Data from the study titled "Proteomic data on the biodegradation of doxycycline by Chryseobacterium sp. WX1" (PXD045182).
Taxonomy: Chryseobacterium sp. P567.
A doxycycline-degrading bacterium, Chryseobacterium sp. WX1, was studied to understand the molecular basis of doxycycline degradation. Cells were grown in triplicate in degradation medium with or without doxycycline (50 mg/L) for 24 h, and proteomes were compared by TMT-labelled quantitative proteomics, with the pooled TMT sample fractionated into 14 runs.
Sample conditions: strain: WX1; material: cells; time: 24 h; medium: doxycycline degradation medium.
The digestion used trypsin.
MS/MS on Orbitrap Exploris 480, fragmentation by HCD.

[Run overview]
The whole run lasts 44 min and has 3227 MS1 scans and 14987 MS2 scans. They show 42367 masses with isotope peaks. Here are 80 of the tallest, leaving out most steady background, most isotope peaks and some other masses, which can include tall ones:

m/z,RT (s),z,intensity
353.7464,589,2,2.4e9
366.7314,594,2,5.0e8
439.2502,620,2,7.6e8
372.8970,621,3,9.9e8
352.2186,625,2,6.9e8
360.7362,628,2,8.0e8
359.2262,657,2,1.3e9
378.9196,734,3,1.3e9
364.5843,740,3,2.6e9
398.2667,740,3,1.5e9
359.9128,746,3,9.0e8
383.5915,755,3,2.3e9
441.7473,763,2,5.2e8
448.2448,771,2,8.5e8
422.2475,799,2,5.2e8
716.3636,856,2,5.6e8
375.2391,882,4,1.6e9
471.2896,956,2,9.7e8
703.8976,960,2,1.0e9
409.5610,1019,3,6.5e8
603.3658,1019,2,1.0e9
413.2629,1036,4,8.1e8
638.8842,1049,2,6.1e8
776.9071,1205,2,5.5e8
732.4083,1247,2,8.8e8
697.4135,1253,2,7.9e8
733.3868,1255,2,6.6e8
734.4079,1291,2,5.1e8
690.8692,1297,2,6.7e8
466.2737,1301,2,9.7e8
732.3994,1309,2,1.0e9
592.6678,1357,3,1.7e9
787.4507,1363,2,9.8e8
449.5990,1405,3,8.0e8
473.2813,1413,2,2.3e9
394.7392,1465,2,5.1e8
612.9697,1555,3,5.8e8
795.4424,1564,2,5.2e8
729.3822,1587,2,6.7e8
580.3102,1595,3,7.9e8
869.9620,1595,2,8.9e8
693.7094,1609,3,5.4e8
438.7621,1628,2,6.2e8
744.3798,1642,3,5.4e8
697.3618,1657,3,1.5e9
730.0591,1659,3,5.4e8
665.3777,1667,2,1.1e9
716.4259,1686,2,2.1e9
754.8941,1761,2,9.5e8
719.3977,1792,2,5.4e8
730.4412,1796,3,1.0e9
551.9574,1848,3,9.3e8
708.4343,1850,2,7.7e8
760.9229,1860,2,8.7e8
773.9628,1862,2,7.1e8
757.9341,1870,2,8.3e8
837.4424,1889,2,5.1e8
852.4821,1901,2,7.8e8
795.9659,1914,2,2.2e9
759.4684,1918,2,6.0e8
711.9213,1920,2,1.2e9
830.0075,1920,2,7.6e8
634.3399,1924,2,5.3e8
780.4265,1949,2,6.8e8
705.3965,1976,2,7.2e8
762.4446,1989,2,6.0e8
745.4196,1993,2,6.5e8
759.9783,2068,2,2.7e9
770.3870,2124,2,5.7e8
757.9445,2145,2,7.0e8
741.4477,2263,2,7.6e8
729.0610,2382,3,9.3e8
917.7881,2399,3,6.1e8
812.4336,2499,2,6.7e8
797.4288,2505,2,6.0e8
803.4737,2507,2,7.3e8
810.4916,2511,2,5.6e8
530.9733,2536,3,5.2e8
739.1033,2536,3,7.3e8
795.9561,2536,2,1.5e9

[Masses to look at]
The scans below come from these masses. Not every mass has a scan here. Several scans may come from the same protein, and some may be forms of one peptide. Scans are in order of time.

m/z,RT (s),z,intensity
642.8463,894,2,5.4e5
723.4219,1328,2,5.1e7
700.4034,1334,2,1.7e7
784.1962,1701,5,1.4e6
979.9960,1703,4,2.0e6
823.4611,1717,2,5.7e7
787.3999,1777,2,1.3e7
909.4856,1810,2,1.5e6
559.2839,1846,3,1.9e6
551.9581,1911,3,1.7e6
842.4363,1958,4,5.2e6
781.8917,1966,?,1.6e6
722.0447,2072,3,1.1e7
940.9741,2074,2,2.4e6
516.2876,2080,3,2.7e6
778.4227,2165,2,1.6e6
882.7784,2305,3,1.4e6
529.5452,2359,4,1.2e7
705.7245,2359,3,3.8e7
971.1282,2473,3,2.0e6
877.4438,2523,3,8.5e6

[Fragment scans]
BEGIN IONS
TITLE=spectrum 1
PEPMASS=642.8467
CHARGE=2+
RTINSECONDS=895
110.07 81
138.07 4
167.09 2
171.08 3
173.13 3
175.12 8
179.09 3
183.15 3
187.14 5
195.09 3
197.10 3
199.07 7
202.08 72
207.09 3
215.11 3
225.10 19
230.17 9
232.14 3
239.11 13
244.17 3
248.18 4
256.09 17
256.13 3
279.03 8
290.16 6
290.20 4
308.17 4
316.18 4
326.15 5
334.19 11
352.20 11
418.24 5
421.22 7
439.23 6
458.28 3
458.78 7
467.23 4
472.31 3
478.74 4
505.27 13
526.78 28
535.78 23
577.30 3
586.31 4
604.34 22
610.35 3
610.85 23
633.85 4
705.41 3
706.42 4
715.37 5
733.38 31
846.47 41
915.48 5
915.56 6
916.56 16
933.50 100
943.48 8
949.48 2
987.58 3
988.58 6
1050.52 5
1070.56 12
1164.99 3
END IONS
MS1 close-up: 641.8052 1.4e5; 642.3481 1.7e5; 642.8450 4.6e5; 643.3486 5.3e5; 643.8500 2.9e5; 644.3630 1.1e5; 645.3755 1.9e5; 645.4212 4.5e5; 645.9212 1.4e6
Peptide matches:
* LTHSLEVSSVGR, very strong
Source protein: Deoxyguanosinetriphosphate triphosphohydrolase (EG352_05815, A0AAD1DYA1, Chryseobacterium indologenes)
Interpreted peaks: 933.50 = y9; 110.07 = immonium H; 846.47 = y8; 733.38 = y7; 526.78 = y10-H2O²⁺; 535.78 = y10²⁺; 604.34 = y6; 225.10 = HS internal; 239.11 = TH internal; 505.27 = y5; 1070.56 = y10; 352.20 = b3; 334.19 = b3-H2O; 175.12 = y1; 421.22 = b4-H2O; 439.23 = b4; 915.48 = y9-H2O; 715.37 = y7-H2O; 418.24 = y4; 187.14 = a2; 326.15 = THS internal; 586.31 = y11²⁺; 467.23 = HSLE internal; 633.85 = parent-H2O²⁺; 232.14 = y2; 577.30 = y11-H2O²⁺; 215.11 = y2-NH3; 197.10 = HS-CO internal; 207.09 = HS-H2O internal

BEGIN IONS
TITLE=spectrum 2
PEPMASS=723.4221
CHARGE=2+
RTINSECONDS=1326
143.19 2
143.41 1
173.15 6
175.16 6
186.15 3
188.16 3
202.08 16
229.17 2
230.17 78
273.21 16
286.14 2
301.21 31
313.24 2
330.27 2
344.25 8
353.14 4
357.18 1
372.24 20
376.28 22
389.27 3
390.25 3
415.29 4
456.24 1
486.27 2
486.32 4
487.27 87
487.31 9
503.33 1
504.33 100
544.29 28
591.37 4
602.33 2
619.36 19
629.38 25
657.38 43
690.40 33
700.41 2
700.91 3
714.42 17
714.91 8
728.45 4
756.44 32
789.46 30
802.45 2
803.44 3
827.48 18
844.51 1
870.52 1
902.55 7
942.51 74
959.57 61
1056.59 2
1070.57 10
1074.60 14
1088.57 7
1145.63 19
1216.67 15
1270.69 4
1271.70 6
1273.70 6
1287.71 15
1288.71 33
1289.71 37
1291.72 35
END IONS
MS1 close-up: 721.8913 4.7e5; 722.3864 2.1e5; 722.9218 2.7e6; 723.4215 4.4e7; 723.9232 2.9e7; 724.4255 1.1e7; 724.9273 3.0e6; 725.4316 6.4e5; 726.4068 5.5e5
Peptide matches:
* (+229.16)-AAN(+0.98)GIVADQK(+229.16), very strong
Source protein: Dipeptidyl-peptidase (EU348_18435, A0A411DRR5, Chryseobacterium indologenes)
Interpreted peaks: 504.33 = y2; 487.27 = b3; 230.17 = whole tag; 942.51 = b8; 959.57 = y7; 657.38 = b5; 690.40 = y4; 756.44 = b6; 301.21 = b1; 789.46 = y5; 544.29 = b4; 629.38 = a5; 376.28 = y1; 372.24 = b2; 619.36 = y3; 1145.63 = y9; 827.48 = b7; 714.42 = parent-H2O²⁺; 273.21 = a1; 1074.60 = y8; 1070.57 = b9; 487.31 = y2-NH3; 714.91 = parent-NH3²⁺; 344.25 = a2; 902.55 = y6; 486.32 = y2-H2O; 728.45 = a6; 286.14 = N(+0.98)GI internal; 1056.59 = y8-H2O; 602.33 = y3-NH3; 357.18 = AN(+0.98)GI internal

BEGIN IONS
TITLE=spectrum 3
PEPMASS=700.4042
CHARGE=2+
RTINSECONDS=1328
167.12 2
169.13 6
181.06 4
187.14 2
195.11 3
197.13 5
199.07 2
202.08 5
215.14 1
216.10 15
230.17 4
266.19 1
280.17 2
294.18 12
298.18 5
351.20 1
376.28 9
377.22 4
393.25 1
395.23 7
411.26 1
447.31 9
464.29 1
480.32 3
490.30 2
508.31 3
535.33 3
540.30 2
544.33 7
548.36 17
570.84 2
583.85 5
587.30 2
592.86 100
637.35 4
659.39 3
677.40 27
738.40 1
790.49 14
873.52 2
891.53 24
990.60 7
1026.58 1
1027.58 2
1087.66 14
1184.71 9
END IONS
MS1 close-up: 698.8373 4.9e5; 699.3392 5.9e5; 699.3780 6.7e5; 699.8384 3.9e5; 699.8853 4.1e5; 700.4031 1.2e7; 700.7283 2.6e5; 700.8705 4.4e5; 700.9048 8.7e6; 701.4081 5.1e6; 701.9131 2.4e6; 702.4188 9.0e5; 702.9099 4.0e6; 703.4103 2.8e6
Peptide matches:
* SQPPVTIETAK(+229.16), very strong
Source protein: C-type cytochrome (EU348_13255, A0A411DP69, Chryseobacterium indologenes)
Interpreted peaks: 592.86 = y9²⁺; 677.40 = y4; 891.53 = y6; 548.36 = y3; 216.10 = b2; 1087.66 = y8; 790.49 = y5; 294.18 = PPV internal; 447.31 = y2; 376.28 = y1; 1184.71 = y9; 544.33 = y8²⁺; 990.60 = y7; 395.23 = PPVT internal; 169.13 = PV-CO internal; 583.85 = y9-H2O²⁺; 197.13 = PV internal; 298.18 = PVT internal; 230.17 = whole tag; 637.35 = PPVTIE internal; 195.11 = PP internal; 508.31 = PPVTI internal; 535.33 = y8-H2O²⁺; 659.39 = y4-H2O; 280.17 = PVT-H2O internal; 187.14 = TI-CO internal; 167.12 = PP-CO internal; 199.07 = b2-NH3; 540.30 = PVTIE internal; 873.52 = y6-H2O; 215.14 = TI internal; 411.26 = PVTI internal

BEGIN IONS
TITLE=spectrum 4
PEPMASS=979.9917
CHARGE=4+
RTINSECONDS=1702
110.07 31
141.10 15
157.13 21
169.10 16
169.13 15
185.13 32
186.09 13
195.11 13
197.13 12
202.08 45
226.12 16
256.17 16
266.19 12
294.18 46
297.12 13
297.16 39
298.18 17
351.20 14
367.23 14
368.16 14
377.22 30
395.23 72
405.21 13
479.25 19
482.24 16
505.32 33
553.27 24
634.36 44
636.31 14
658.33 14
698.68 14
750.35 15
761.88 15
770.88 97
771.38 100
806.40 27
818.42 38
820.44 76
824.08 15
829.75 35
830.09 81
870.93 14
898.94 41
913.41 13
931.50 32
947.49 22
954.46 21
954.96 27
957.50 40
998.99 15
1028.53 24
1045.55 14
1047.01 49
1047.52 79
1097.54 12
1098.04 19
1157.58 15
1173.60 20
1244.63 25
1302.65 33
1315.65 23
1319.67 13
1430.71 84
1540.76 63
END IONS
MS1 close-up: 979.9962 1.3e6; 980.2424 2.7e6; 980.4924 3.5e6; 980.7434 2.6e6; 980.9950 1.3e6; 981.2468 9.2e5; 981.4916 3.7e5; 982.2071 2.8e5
Peptide matches:
* IAAYVYHINQEQPPVTPAQGGAAPQGTEAHWEK(+229.16)E, very strong
Source protein: C-type cytochrome (EU348_13255, A0A411DP69, Chryseobacterium indologenes)
Interpreted peaks: 771.38 = y11²⁺ isotope; 770.88 = y11²⁺; 1430.71 = b12; 830.09 = y22³⁺ isotope; 1047.52 = y18²⁺ isotope; 820.44 = y4; 395.23 = PPVT internal; 1540.76 = y11; 1047.01 = y18²⁺; 294.18 = PPV internal; 634.36 = y3; 898.94 = y15²⁺; 957.50 = y5; 297.16 = PAQ internal; 818.42 = b7; 829.75 = y22³⁺; 505.32 = y2; 1302.65 = b11; 931.50 = b8; 185.13 = b2; 110.07 = immonium H; 806.40 = y12²⁺; 954.96 = y16-NH3²⁺ isotope; 1028.53 = y6; 1315.65 = y9; 954.46 = y16-NH3²⁺; 157.13 = a2; 1173.60 = b10; 479.25 = y5²⁺; 1098.04 = y19²⁺ isotope; 298.18 = PVT internal; 482.24 = PAQGGA internal; 226.12 = QP internal; 169.10 = PA internal; 256.17 = b3; 1157.58 = y7; 761.88 = y11-H2O²⁺; 169.13 = PV-CO internal; 141.10 = PA-CO internal; 658.33 = y9²⁺; 1045.55 = b9; 405.21 = AAYV internal; 186.09 = QG internal; 195.11 = PP internal; 197.13 = PV internal; 1097.54 = y19²⁺

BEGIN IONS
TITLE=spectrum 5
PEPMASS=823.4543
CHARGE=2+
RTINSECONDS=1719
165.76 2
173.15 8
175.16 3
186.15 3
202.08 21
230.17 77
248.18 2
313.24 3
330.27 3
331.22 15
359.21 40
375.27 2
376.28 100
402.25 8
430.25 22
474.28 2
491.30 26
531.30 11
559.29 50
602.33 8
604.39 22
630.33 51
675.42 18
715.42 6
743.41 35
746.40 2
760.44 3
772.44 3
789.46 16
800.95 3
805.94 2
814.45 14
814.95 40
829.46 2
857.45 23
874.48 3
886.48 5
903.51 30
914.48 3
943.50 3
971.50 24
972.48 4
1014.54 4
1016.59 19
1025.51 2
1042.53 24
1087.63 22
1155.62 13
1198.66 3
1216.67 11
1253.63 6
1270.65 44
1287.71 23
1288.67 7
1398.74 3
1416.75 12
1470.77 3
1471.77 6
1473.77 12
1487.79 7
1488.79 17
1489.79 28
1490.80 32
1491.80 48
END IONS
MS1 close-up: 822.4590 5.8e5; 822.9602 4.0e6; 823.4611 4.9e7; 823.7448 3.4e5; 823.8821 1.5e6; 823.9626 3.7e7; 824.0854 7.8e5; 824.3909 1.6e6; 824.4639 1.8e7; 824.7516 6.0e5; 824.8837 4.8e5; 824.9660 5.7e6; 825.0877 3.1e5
Peptide matches:
* (+229.16)-EAEALNNALDK(+229.16), strong
Source protein: DUF937 domain-containing protein (EU348_02055, A0A411DI01, Chryseobacterium indologenes)
Interpreted peaks: 376.28 = y1; 230.17 = whole tag; 630.33 = b4; 559.29 = b3; 1270.65 = b10; 814.95 = parent-NH3²⁺; 359.21 = b1; 743.41 = b5; 903.51 = y6; 491.30 = y2; 1042.53 = b8; 971.50 = b7; 857.45 = b6; 1287.71 = y10; 430.25 = b2; 1087.63 = y8; 604.39 = y3; 1016.59 = y7; 675.42 = y4; 789.46 = y5; 331.22 = a1; 814.45 = parent-H2O²⁺; 1155.62 = b9; 531.30 = a3; 1216.67 = y9; 602.33 = a4; 402.25 = a2; 715.42 = a5; 1253.63 = b10-NH3; 886.48 = y6-NH3; 1014.54 = a8; 772.44 = y5-NH3; 943.50 = a7; 1198.66 = y9-H2O; 829.46 = a6; 1025.51 = b8-NH3; 474.28 = y2-NH3

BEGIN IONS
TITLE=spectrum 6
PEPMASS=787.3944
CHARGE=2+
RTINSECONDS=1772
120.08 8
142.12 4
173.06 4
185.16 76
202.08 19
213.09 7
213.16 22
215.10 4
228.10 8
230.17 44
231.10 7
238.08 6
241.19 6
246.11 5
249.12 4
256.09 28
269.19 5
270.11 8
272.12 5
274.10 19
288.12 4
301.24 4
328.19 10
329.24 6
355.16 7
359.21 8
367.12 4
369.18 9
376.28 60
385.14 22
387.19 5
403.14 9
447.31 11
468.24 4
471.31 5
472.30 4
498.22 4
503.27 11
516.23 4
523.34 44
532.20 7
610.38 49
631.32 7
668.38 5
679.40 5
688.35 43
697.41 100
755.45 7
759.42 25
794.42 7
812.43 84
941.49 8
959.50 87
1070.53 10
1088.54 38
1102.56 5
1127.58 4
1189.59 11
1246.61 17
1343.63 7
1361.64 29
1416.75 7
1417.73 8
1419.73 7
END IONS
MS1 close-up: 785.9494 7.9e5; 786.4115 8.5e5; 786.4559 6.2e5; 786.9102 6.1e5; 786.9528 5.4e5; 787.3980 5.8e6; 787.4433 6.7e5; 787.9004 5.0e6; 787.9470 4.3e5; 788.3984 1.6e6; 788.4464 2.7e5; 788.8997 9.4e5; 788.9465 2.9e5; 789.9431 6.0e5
Peptide matches:
* LVDGTEFDSSFK(+229.16), strong
Source protein: peptidylprolyl isomerase (EU348_21225, A0A411DUA7, Chryseobacterium indologenes)
Interpreted peaks: 697.41 = y4; 959.50 = y6; 812.43 = y5; 185.16 = a2; 376.28 = y1; 610.38 = y3; 230.17 = whole tag; 523.34 = y2; 1088.54 = y7; 1361.64 = y10; 256.09 = DGT-H2O internal; 213.16 = b2; 274.10 = DGT internal; 1246.61 = y9; 1189.59 = y8; 328.19 = b3; 1070.53 = y7-H2O; 403.14 = DGTE internal; 270.11 = GTE-H2O internal; 120.08 = immonium F; 941.49 = y6-H2O; 231.10 = TE internal; 1343.63 = y10-H2O; 794.42 = y5-H2O; 213.09 = TE-H2O internal; 679.40 = y4-H2O; 272.12 = VDG internal; 215.10 = VD internal; 468.24 = b5-H2O; 288.12 = GTE internal; 173.06 = DG internal

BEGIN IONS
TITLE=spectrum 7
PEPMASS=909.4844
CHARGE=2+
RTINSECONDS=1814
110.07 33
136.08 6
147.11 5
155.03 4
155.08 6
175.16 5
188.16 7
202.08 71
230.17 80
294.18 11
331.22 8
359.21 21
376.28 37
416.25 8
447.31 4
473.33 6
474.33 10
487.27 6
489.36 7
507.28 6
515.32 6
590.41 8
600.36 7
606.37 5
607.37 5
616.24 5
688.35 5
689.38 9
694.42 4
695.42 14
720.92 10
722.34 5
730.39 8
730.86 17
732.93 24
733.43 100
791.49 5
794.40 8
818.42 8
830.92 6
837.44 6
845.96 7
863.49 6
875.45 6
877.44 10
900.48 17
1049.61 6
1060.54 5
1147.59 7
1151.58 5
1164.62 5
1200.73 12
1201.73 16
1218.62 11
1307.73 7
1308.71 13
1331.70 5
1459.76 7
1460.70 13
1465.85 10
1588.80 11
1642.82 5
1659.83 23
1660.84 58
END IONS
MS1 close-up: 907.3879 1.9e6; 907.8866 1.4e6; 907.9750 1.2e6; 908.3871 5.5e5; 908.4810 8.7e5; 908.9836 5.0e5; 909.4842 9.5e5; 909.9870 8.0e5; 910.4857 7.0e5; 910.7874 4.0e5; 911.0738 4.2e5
Peptide matches:
* (+229.16)-EQLASIEEYQK(+229.16) plus a sodium ion in place of a proton (+21.982 Da), site not determined, strong
Source protein: C-type cytochrome (EU348_13255, A0A411DP69, Chryseobacterium indologenes)
Interpreted peaks: 230.17 = whole tag; 376.28 = y1; 359.21 = b1; 900.48 = parent-H2O²⁺; 1218.62 = y8; 331.22 = a1; 818.42 = y4; 730.39 = y10²⁺; 1459.76 = y10; 1147.59 = y7; 600.36 = b3; 487.27 = b2; 136.08 = immonium Y; 1331.70 = y9; 1151.58 = b8; 1060.54 = y6

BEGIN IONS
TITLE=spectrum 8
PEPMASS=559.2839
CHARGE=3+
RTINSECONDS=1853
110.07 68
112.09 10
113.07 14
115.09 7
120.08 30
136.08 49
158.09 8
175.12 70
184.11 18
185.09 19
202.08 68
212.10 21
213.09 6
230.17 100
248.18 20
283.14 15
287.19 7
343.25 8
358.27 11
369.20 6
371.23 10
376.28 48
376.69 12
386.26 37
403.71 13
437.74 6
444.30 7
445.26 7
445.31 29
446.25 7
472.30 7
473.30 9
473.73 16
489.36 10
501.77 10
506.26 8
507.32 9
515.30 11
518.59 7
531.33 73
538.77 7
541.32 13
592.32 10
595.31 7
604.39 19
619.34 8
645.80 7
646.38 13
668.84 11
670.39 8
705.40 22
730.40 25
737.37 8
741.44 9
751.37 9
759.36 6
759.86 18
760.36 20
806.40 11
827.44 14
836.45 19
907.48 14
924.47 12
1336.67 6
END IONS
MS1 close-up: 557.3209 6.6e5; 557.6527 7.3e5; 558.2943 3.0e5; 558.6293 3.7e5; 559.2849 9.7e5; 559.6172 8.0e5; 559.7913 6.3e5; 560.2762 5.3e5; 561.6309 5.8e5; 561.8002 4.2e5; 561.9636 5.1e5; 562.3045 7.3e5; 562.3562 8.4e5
Peptide matches:
* (+229.16)-GVPYYDGTIFHR with a sodium ion in place of a proton (+21.982 Da) (unlocalised), weak
Source protein: peptidylprolyl isomerase (EU348_21225, A0A411DUA7, Chryseobacterium indologenes), if the peptide is right
Interpreted peaks: 230.17 = whole tag; 175.12 = y1; 110.07 = immonium H; 136.08 = immonium Y; 386.26 = b2; 120.08 = immonium F; 730.40 = y6; 646.38 = b4; 358.27 = a2; 112.09 = immonium R-NH3; 751.37 = b11²⁺; 158.09 = y1-NH3; 287.19 = b1; 645.80 = y10²⁺

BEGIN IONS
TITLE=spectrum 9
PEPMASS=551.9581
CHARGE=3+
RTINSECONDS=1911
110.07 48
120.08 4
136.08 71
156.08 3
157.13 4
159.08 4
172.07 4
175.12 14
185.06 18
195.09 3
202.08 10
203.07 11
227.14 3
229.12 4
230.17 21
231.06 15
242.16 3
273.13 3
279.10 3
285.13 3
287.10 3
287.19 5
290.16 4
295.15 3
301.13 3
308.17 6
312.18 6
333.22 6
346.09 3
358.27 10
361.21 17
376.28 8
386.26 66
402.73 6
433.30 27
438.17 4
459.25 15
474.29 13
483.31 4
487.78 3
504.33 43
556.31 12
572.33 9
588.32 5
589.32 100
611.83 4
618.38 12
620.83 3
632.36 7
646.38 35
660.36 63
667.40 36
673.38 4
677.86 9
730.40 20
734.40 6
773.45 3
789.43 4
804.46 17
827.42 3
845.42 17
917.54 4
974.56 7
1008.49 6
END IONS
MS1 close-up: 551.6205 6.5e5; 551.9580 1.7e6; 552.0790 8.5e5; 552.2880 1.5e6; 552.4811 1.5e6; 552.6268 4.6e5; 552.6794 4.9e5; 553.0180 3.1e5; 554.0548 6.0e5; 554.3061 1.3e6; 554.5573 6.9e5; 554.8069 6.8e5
Peptide matches:
* (+229.16)-GVPYYDGTIFHR, very strong
Source protein: peptidylprolyl isomerase (EU348_21225, A0A411DUA7, Chryseobacterium indologenes)
Interpreted peaks: 136.08 = immonium Y; 386.26 = b2; 110.07 = immonium H; 646.38 = b4; 230.17 = whole tag; 730.40 = y6; 845.42 = y7; 459.25 = y3; 175.12 = y1; 618.38 = a4; 358.27 = a2; 572.33 = y4; 1008.49 = y8; 312.18 = y2; 287.19 = b1; 483.31 = b3; 673.38 = y5; 120.08 = immonium F; 827.42 = y7-H2O; 295.15 = y2-NH3

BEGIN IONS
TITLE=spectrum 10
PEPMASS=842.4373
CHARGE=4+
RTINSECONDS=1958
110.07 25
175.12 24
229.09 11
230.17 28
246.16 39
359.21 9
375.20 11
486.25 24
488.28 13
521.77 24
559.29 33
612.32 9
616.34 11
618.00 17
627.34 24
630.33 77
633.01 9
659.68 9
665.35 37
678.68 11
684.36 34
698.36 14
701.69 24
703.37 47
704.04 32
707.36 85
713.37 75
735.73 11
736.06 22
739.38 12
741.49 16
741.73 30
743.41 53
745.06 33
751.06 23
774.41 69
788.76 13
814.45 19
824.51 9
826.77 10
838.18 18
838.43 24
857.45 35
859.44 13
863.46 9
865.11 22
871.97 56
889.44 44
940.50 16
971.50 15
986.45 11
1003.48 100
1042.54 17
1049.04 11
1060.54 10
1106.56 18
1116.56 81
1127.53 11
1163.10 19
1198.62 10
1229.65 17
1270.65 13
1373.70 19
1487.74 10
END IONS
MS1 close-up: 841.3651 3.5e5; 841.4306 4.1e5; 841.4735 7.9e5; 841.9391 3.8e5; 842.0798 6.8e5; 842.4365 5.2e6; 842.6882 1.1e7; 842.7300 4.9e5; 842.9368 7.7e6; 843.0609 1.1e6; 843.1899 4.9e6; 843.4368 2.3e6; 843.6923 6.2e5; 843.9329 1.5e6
Against scan 5, this peptide measures about 1720.83 Da heavier. Shared peaks include that scan's b1, b3, b4, b5, b6, b7, b8 and b10.
Peptide matches:
* (+229.16)-EAEALNNALDK(+229.16)DHNGSILNDASQIEAR, very strong
Source protein: DUF937 domain-containing protein (EU348_02055, A0A411DI01, Chryseobacterium indologenes)
Interpreted peaks: 1003.48 = y9; 1116.56 = y10; 630.33 = b4; 713.37 = b16³⁺; 774.41 = y7; 871.97 = b12²⁺; 743.41 = b5; 703.37 = y6; 889.44 = y8; 246.16 = y2; 665.35 = b14³⁺; 857.45 = b6; 684.36 = b15³⁺; 559.29 = b3; 230.17 = whole tag; 110.07 = immonium H; 627.34 = b13³⁺; 175.12 = y1; 838.43 = parent-NH3⁴⁺ isotope; 751.06 = b17³⁺; 865.11 = b20³⁺; 1373.70 = y13; 814.45 = b11²⁺; 1163.10 = y19²⁺; 838.18 = parent-NH3⁴⁺; 1106.56 = y18²⁺; 1229.65 = y11; 1042.54 = b8; 940.50 = b13²⁺; 971.50 = b7; 1270.65 = b10; 788.76 = b18³⁺; 488.28 = y4; 375.20 = y3; 1049.04 = y17²⁺; 616.34 = y5; 229.09 = NN internal; 986.45 = y9-NH3; 1060.54 = b16-H2O²⁺; 1487.74 = y14; 826.77 = b19³⁺; 1198.62 = y20²⁺; 359.21 = b1; 863.46 = b12-NH3²⁺

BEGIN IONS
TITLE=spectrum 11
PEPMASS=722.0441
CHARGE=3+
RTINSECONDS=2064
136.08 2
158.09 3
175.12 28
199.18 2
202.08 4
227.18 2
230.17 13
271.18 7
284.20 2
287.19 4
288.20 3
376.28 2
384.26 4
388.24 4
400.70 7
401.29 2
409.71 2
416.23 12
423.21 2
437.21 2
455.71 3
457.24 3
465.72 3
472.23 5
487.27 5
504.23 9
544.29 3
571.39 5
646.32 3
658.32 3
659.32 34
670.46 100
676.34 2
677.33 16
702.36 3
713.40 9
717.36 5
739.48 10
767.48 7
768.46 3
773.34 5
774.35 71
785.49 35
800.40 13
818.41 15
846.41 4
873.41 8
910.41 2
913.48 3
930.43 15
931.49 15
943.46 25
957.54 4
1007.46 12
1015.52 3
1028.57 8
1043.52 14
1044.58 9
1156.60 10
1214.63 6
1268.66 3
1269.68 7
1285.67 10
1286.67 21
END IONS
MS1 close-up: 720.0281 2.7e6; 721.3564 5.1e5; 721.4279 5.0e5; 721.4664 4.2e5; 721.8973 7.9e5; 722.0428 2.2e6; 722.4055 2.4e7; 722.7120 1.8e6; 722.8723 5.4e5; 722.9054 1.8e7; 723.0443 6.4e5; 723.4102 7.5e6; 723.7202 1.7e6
Peptide matches:
* (+229.16)-EGETATLLIPPAM(+15.99)AYGER, very strong
Source protein: peptidylprolyl isomerase (EU348_21225, A0A411DUA7, Chryseobacterium indologenes)
Interpreted peaks: 175.12 = y1; 943.46 = y9-CH4SO; 931.49 = b7; 818.41 = b6; 800.40 = b6-H2O; 230.17 = whole tag; 1007.46 = y9; 416.23 = b2; 1044.58 = b8; 504.23 = y9²⁺; 717.36 = b5; 472.23 = y9-CH4SO²⁺; 846.41 = y8-CH4SO; 388.24 = a2; 158.09 = y1-NH3; 913.48 = b7-H2O; 646.32 = b4; 455.71 = y8²⁺; 136.08 = immonium Y; 910.41 = y8

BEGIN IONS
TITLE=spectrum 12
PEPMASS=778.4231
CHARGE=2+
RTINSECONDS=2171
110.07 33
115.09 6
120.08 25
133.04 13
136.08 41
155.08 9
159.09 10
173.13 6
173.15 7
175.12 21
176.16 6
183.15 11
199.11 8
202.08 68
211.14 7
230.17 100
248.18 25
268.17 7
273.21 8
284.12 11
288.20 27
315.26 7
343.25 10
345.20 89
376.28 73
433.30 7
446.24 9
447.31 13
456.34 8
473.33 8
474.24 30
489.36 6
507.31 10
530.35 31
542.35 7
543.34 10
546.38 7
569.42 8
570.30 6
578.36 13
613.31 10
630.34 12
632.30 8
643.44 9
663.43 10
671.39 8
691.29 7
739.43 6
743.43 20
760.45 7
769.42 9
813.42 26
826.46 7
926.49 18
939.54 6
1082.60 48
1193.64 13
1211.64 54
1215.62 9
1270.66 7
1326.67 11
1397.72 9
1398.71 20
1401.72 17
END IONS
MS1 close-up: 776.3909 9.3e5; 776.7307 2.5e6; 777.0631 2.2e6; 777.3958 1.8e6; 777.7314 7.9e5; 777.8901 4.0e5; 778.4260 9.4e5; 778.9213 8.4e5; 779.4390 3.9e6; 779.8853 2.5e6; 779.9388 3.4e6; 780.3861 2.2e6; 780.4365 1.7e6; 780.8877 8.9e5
Peptide matches:
* (+229.16)-N(+0.98)EPIEIPIGMGR, weak
Source protein: peptidylprolyl isomerase (EU348_21225, A0A411DUA7, Chryseobacterium indologenes), if the peptide is right
Interpreted peaks: 230.17 = whole tag; 345.20 = b1; 1211.64 = y11; 1082.60 = y10; 474.24 = b2; 813.42 = b5; 175.12 = y1; 743.43 = y7; 926.49 = b6; 1193.64 = y11-H2O; 630.34 = y6; 613.31 = y6-NH3; 446.24 = a2; 769.42 = parent-H2O²⁺; 268.17 = PIG internal

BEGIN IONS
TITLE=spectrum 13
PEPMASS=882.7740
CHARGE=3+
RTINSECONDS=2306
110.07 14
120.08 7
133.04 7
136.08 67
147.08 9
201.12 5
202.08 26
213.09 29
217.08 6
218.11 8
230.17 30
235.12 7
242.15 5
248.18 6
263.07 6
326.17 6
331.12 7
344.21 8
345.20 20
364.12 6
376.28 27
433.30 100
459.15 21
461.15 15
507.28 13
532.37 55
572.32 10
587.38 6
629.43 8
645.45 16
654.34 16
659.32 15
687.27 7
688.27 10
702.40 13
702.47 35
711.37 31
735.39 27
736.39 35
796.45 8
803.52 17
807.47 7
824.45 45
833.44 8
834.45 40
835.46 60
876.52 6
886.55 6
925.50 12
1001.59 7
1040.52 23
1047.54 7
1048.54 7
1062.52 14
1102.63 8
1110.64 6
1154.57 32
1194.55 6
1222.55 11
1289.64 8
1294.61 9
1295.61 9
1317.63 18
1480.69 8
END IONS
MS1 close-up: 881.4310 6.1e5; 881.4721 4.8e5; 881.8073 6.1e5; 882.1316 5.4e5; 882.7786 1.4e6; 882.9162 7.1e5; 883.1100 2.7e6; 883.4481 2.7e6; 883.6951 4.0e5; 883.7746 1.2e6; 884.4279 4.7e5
Peptide matches:
* (+229.16)-NYFGITDNYYTDM(+15.99)TGLVGK(+229.16), very strong
Source protein: Dipeptidyl-peptidase (EU348_18435, A0A411DRR5, Chryseobacterium indologenes)
Interpreted peaks: 433.30 = y2; 136.08 = immonium Y; 532.37 = y3; 824.45 = b5; 702.47 = y5; 1154.57 = b8; 711.37 = b4; 230.17 = whole tag; 376.28 = y1; 1040.52 = b7; 1317.63 = b9; 803.52 = y6; 654.34 = b3; 645.45 = y4; 507.28 = b2; 925.50 = b6; 1480.69 = b10; 344.21 = b1; 796.45 = a5; 1102.63 = y9-CH4SO; 1289.64 = a9; 331.12 = TDN internal; 120.08 = immonium F; 1001.59 = y8-CH4SO; 364.12 = TDM(+15.99) internal; 217.08 = TD internal; 886.55 = y7-CH4SO; 263.07 = DM(+15.99) internal

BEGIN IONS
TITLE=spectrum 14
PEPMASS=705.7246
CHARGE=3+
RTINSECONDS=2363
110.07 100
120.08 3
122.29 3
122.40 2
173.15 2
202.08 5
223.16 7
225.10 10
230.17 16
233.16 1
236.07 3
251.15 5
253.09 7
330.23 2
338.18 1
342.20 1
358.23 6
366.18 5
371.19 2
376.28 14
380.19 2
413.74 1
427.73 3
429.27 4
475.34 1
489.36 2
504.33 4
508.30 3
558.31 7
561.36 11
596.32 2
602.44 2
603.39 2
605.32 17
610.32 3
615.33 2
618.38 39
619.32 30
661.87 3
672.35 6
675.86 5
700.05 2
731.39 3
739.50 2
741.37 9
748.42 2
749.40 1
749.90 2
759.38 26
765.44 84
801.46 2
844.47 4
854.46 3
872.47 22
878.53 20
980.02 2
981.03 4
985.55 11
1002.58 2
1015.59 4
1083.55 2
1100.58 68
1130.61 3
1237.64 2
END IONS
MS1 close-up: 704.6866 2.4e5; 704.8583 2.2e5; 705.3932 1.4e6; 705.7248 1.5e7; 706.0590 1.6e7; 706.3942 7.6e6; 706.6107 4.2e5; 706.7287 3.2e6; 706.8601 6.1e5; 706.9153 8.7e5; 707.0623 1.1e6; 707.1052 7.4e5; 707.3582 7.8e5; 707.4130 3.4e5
Peptide matches:
* (+229.16)-QAEGGSILDHIFGGQK(+229.16), very strong
Source protein: DUF937 domain-containing protein (EU348_02055, A0A411DI01, Chryseobacterium indologenes)
Interpreted peaks: 110.07 = immonium H; 765.44 = y5; 1100.58 = b9; 618.38 = y4; 619.32 = b10²⁺; 759.38 = b6; 872.47 = b7; 878.53 = y6; 230.17 = whole tag; 376.28 = y1; 561.36 = y3; 985.55 = b8; 225.10 = DH-CO internal; 741.37 = b6-H2O; 253.09 = DH internal; 558.31 = b3; 223.16 = HI-CO internal; 672.35 = b5; 358.23 = b1; 675.86 = b11²⁺; 366.18 = LDH internal; 251.15 = HI internal; 844.47 = a7; 504.33 = y2; 1015.59 = y7; 429.27 = b2; 508.30 = y7²⁺; 120.08 = immonium F; 610.32 = b10-H2O²⁺; 1130.61 = y8; 854.46 = b7-H2O; 731.39 = a6; 748.42 = y5-NH3; 615.33 = b4; 1237.64 = b10; 700.05 = parent-NH3³⁺; 749.90 = b12²⁺ isotope; 330.23 = a1; 1083.55 = b9-NH3; 342.20 = ILD internal; 749.40 = b12²⁺

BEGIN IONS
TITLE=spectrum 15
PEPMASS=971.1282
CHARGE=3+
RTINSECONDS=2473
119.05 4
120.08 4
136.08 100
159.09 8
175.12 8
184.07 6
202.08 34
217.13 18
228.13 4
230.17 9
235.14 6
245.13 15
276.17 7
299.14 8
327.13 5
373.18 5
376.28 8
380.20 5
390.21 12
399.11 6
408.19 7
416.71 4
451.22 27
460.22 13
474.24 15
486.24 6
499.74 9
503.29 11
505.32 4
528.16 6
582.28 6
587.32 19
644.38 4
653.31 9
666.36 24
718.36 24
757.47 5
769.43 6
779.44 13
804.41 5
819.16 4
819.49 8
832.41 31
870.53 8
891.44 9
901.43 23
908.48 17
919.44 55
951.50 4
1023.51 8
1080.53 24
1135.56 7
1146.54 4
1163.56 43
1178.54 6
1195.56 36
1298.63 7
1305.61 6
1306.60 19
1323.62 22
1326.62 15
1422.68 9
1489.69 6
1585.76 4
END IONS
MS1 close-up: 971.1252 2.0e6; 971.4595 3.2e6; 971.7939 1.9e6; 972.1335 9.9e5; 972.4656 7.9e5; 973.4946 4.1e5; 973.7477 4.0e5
Peptide matches:
* (+229.16)-EDIMNSPFYYVQN(+0.98)GDEIYLNTR, very strong
Source protein: a variant or close relative of Gliding motility protein (EU348_12760, A0A411DNX1, Chryseobacterium indologenes)
Interpreted peaks: 136.08 = immonium Y; 919.44 = b6; 1163.56 = b8; 1195.56 = y10; 832.41 = b5; 1080.53 = y9; 718.36 = b4; 666.36 = y5; 901.43 = b6-H2O; 1323.62 = y11; 587.32 = b3; 1306.60 = y11-NH3; 217.13 = PF-CO internal; 908.48 = y7; 1326.62 = b9; 474.24 = b2; 245.13 = PF internal; 779.44 = y6; 390.21 = y3; 503.29 = y4; 230.17 = whole tag; 891.44 = a6; 1422.68 = y12; 653.31 = y11-H2O²⁺; 175.12 = y1; 1023.51 = y8; 299.14 = YY-CO internal; 1135.56 = a8; 408.19 = PFY internal; 1298.63 = a9; 276.17 = y2; 1489.69 = b10; 1305.61 = y11-H2O; 1178.54 = y10-NH3; 327.13 = YY internal; 373.18 = y3-NH3; 804.41 = a5; 1146.54 = b8-NH3; 1585.76 = y13; 120.08 = immonium F; 228.13 = VQ internal

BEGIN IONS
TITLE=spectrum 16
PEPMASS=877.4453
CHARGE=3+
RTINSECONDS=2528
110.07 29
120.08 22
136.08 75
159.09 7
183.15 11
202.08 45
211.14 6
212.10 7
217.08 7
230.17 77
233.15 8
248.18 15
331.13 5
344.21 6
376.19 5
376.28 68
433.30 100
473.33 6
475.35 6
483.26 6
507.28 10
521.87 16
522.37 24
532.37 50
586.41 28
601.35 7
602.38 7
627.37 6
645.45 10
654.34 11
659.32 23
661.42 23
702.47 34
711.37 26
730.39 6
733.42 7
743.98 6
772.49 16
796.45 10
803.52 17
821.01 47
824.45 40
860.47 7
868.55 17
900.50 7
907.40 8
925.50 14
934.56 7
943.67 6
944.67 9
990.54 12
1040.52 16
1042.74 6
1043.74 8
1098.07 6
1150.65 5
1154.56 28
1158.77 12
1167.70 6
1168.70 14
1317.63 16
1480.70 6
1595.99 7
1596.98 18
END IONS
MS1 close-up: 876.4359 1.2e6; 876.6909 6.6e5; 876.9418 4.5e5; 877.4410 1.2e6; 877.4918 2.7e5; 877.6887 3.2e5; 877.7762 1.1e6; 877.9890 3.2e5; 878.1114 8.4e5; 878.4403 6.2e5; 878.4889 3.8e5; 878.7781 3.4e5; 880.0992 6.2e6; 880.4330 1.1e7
Compared with scan 13, the neutral mass is about 15.99 Da lighter. Shared peaks include scan 13's b9, b10, y1, y2, y3, y4, y5 and y6.
Peptide matches:
* (+229.16)-NYFGITDNYYTDMTGLVGK(+229.16), very strong
Source protein: Dipeptidyl-peptidase (EU348_18435, A0A411DRR5, Chryseobacterium indologenes)
Interpreted peaks: 433.30 = y2; 230.17 = whole tag; 136.08 = immonium Y; 376.28 = y1; 532.37 = y3; 824.45 = b5; 702.47 = y5; 1154.56 = b8; 711.37 = b4; 120.08 = immonium F; 803.52 = y6; 1040.52 = b7; 1317.63 = b9; 925.50 = b6; 654.34 = b3; 796.45 = a5; 645.45 = y4; 507.28 = b2; 217.08 = TD internal; 934.56 = y7; 344.21 = b1; 1480.70 = b10; 331.13 = TDN internal

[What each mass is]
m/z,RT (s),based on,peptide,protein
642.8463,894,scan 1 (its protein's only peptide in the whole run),LTHSLEVSSVGR,Deoxyguanosinetriphosphate triphosphohydrolase (A0AAD1DYA1) (rests on one peptide)
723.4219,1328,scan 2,(+229.16)-AAN(+0.98)GIVADQK(+229.16),Dipeptidyl-peptidase (A0A411DRR5)
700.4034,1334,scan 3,SQPPVTIETAK(+229.16),C-type cytochrome (A0A411DP69)
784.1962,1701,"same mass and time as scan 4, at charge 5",IAAYVYHINQEQPPVTPAQGGAAPQGTEAHWEK(+229.16)E,C-type cytochrome (A0A411DP69)
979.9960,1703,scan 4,IAAYVYHINQEQPPVTPAQGGAAPQGTEAHWEK(+229.16)E,C-type cytochrome (A0A411DP69)
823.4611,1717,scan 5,(+229.16)-EAEALNNALDK(+229.16),DUF937 domain-containing protein (A0A411DI01)
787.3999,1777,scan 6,LVDGTEFDSSFK(+229.16),peptidylprolyl isomerase (A0A411DUA7)
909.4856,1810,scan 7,"(+229.16)-EQLASIEEYQK(+229.16) and a sodium ion in place of a proton (+21.982 Da), position not fixed by the fragments",C-type cytochrome (A0A411DP69)
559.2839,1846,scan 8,(+229.16)-GVPYYDGTIFHR + a sodium ion in place of a proton (+21.982 Da) (site open) (only a guess),"peptidylprolyl isomerase (A0A411DUA7), if the peptide is right"
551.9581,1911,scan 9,(+229.16)-GVPYYDGTIFHR,peptidylprolyl isomerase (A0A411DUA7)
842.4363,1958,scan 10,(+229.16)-EAEALNNALDK(+229.16)DHNGSILNDASQIEAR,DUF937 domain-containing protein (A0A411DI01)
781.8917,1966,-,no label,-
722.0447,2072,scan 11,(+229.16)-EGETATLLIPPAM(+15.99)AYGER,peptidylprolyl isomerase (A0A411DUA7)
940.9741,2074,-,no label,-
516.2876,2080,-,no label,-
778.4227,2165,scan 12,(+229.16)-N(+0.98)EPIEIPIGMGR (only a guess),"peptidylprolyl isomerase (A0A411DUA7), if the peptide is right"
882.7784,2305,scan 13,(+229.16)-NYFGITDNYYTDM(+15.99)TGLVGK(+229.16),Dipeptidyl-peptidase (A0A411DRR5)
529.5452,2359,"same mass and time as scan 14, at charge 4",(+229.16)-QAEGGSILDHIFGGQK(+229.16),DUF937 domain-containing protein (A0A411DI01)
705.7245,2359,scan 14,(+229.16)-QAEGGSILDHIFGGQK(+229.16),DUF937 domain-containing protein (A0A411DI01)
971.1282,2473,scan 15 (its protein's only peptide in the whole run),(+229.16)-EDIMNSPFYYVQN(+0.98)GDEIYLNTR,a variant or close relative of Gliding motility protein (A0A411DNX1) (rests on one peptide)
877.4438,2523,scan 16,(+229.16)-NYFGITDNYYTDMTGLVGK(+229.16),Dipeptidyl-peptidase (A0A411DRR5)

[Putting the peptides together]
- Scans 2, 13 and 16: 2 peptides of Dipeptidyl-peptidase (EU348_18435, A0A411DRR5, Chryseobacterium indologenes). These scans cover residues 512-521 and 579-597 of its 734 residues.
- Scans 3, 4 and 7: 3 peptides of C-type cytochrome (EU348_13255, A0A411DP69, Chryseobacterium indologenes). These scans cover residues 158-179 and 260-293 of its 293 residues.
- Scans 5, 10 and 14: 3 peptides of DUF937 domain-containing protein (EU348_02055, A0A411DI01, Chryseobacterium indologenes). These scans cover residues 54-96 of its 218 residues.
- Scans 6, 9 and 11: 3 peptides of peptidylprolyl isomerase (EU348_21225, A0A411DUA7, Chryseobacterium indologenes). These scans cover residues 67-78, 277-288 and 315-332 of its 354 residues. Scans 8 and 12 may belong here too.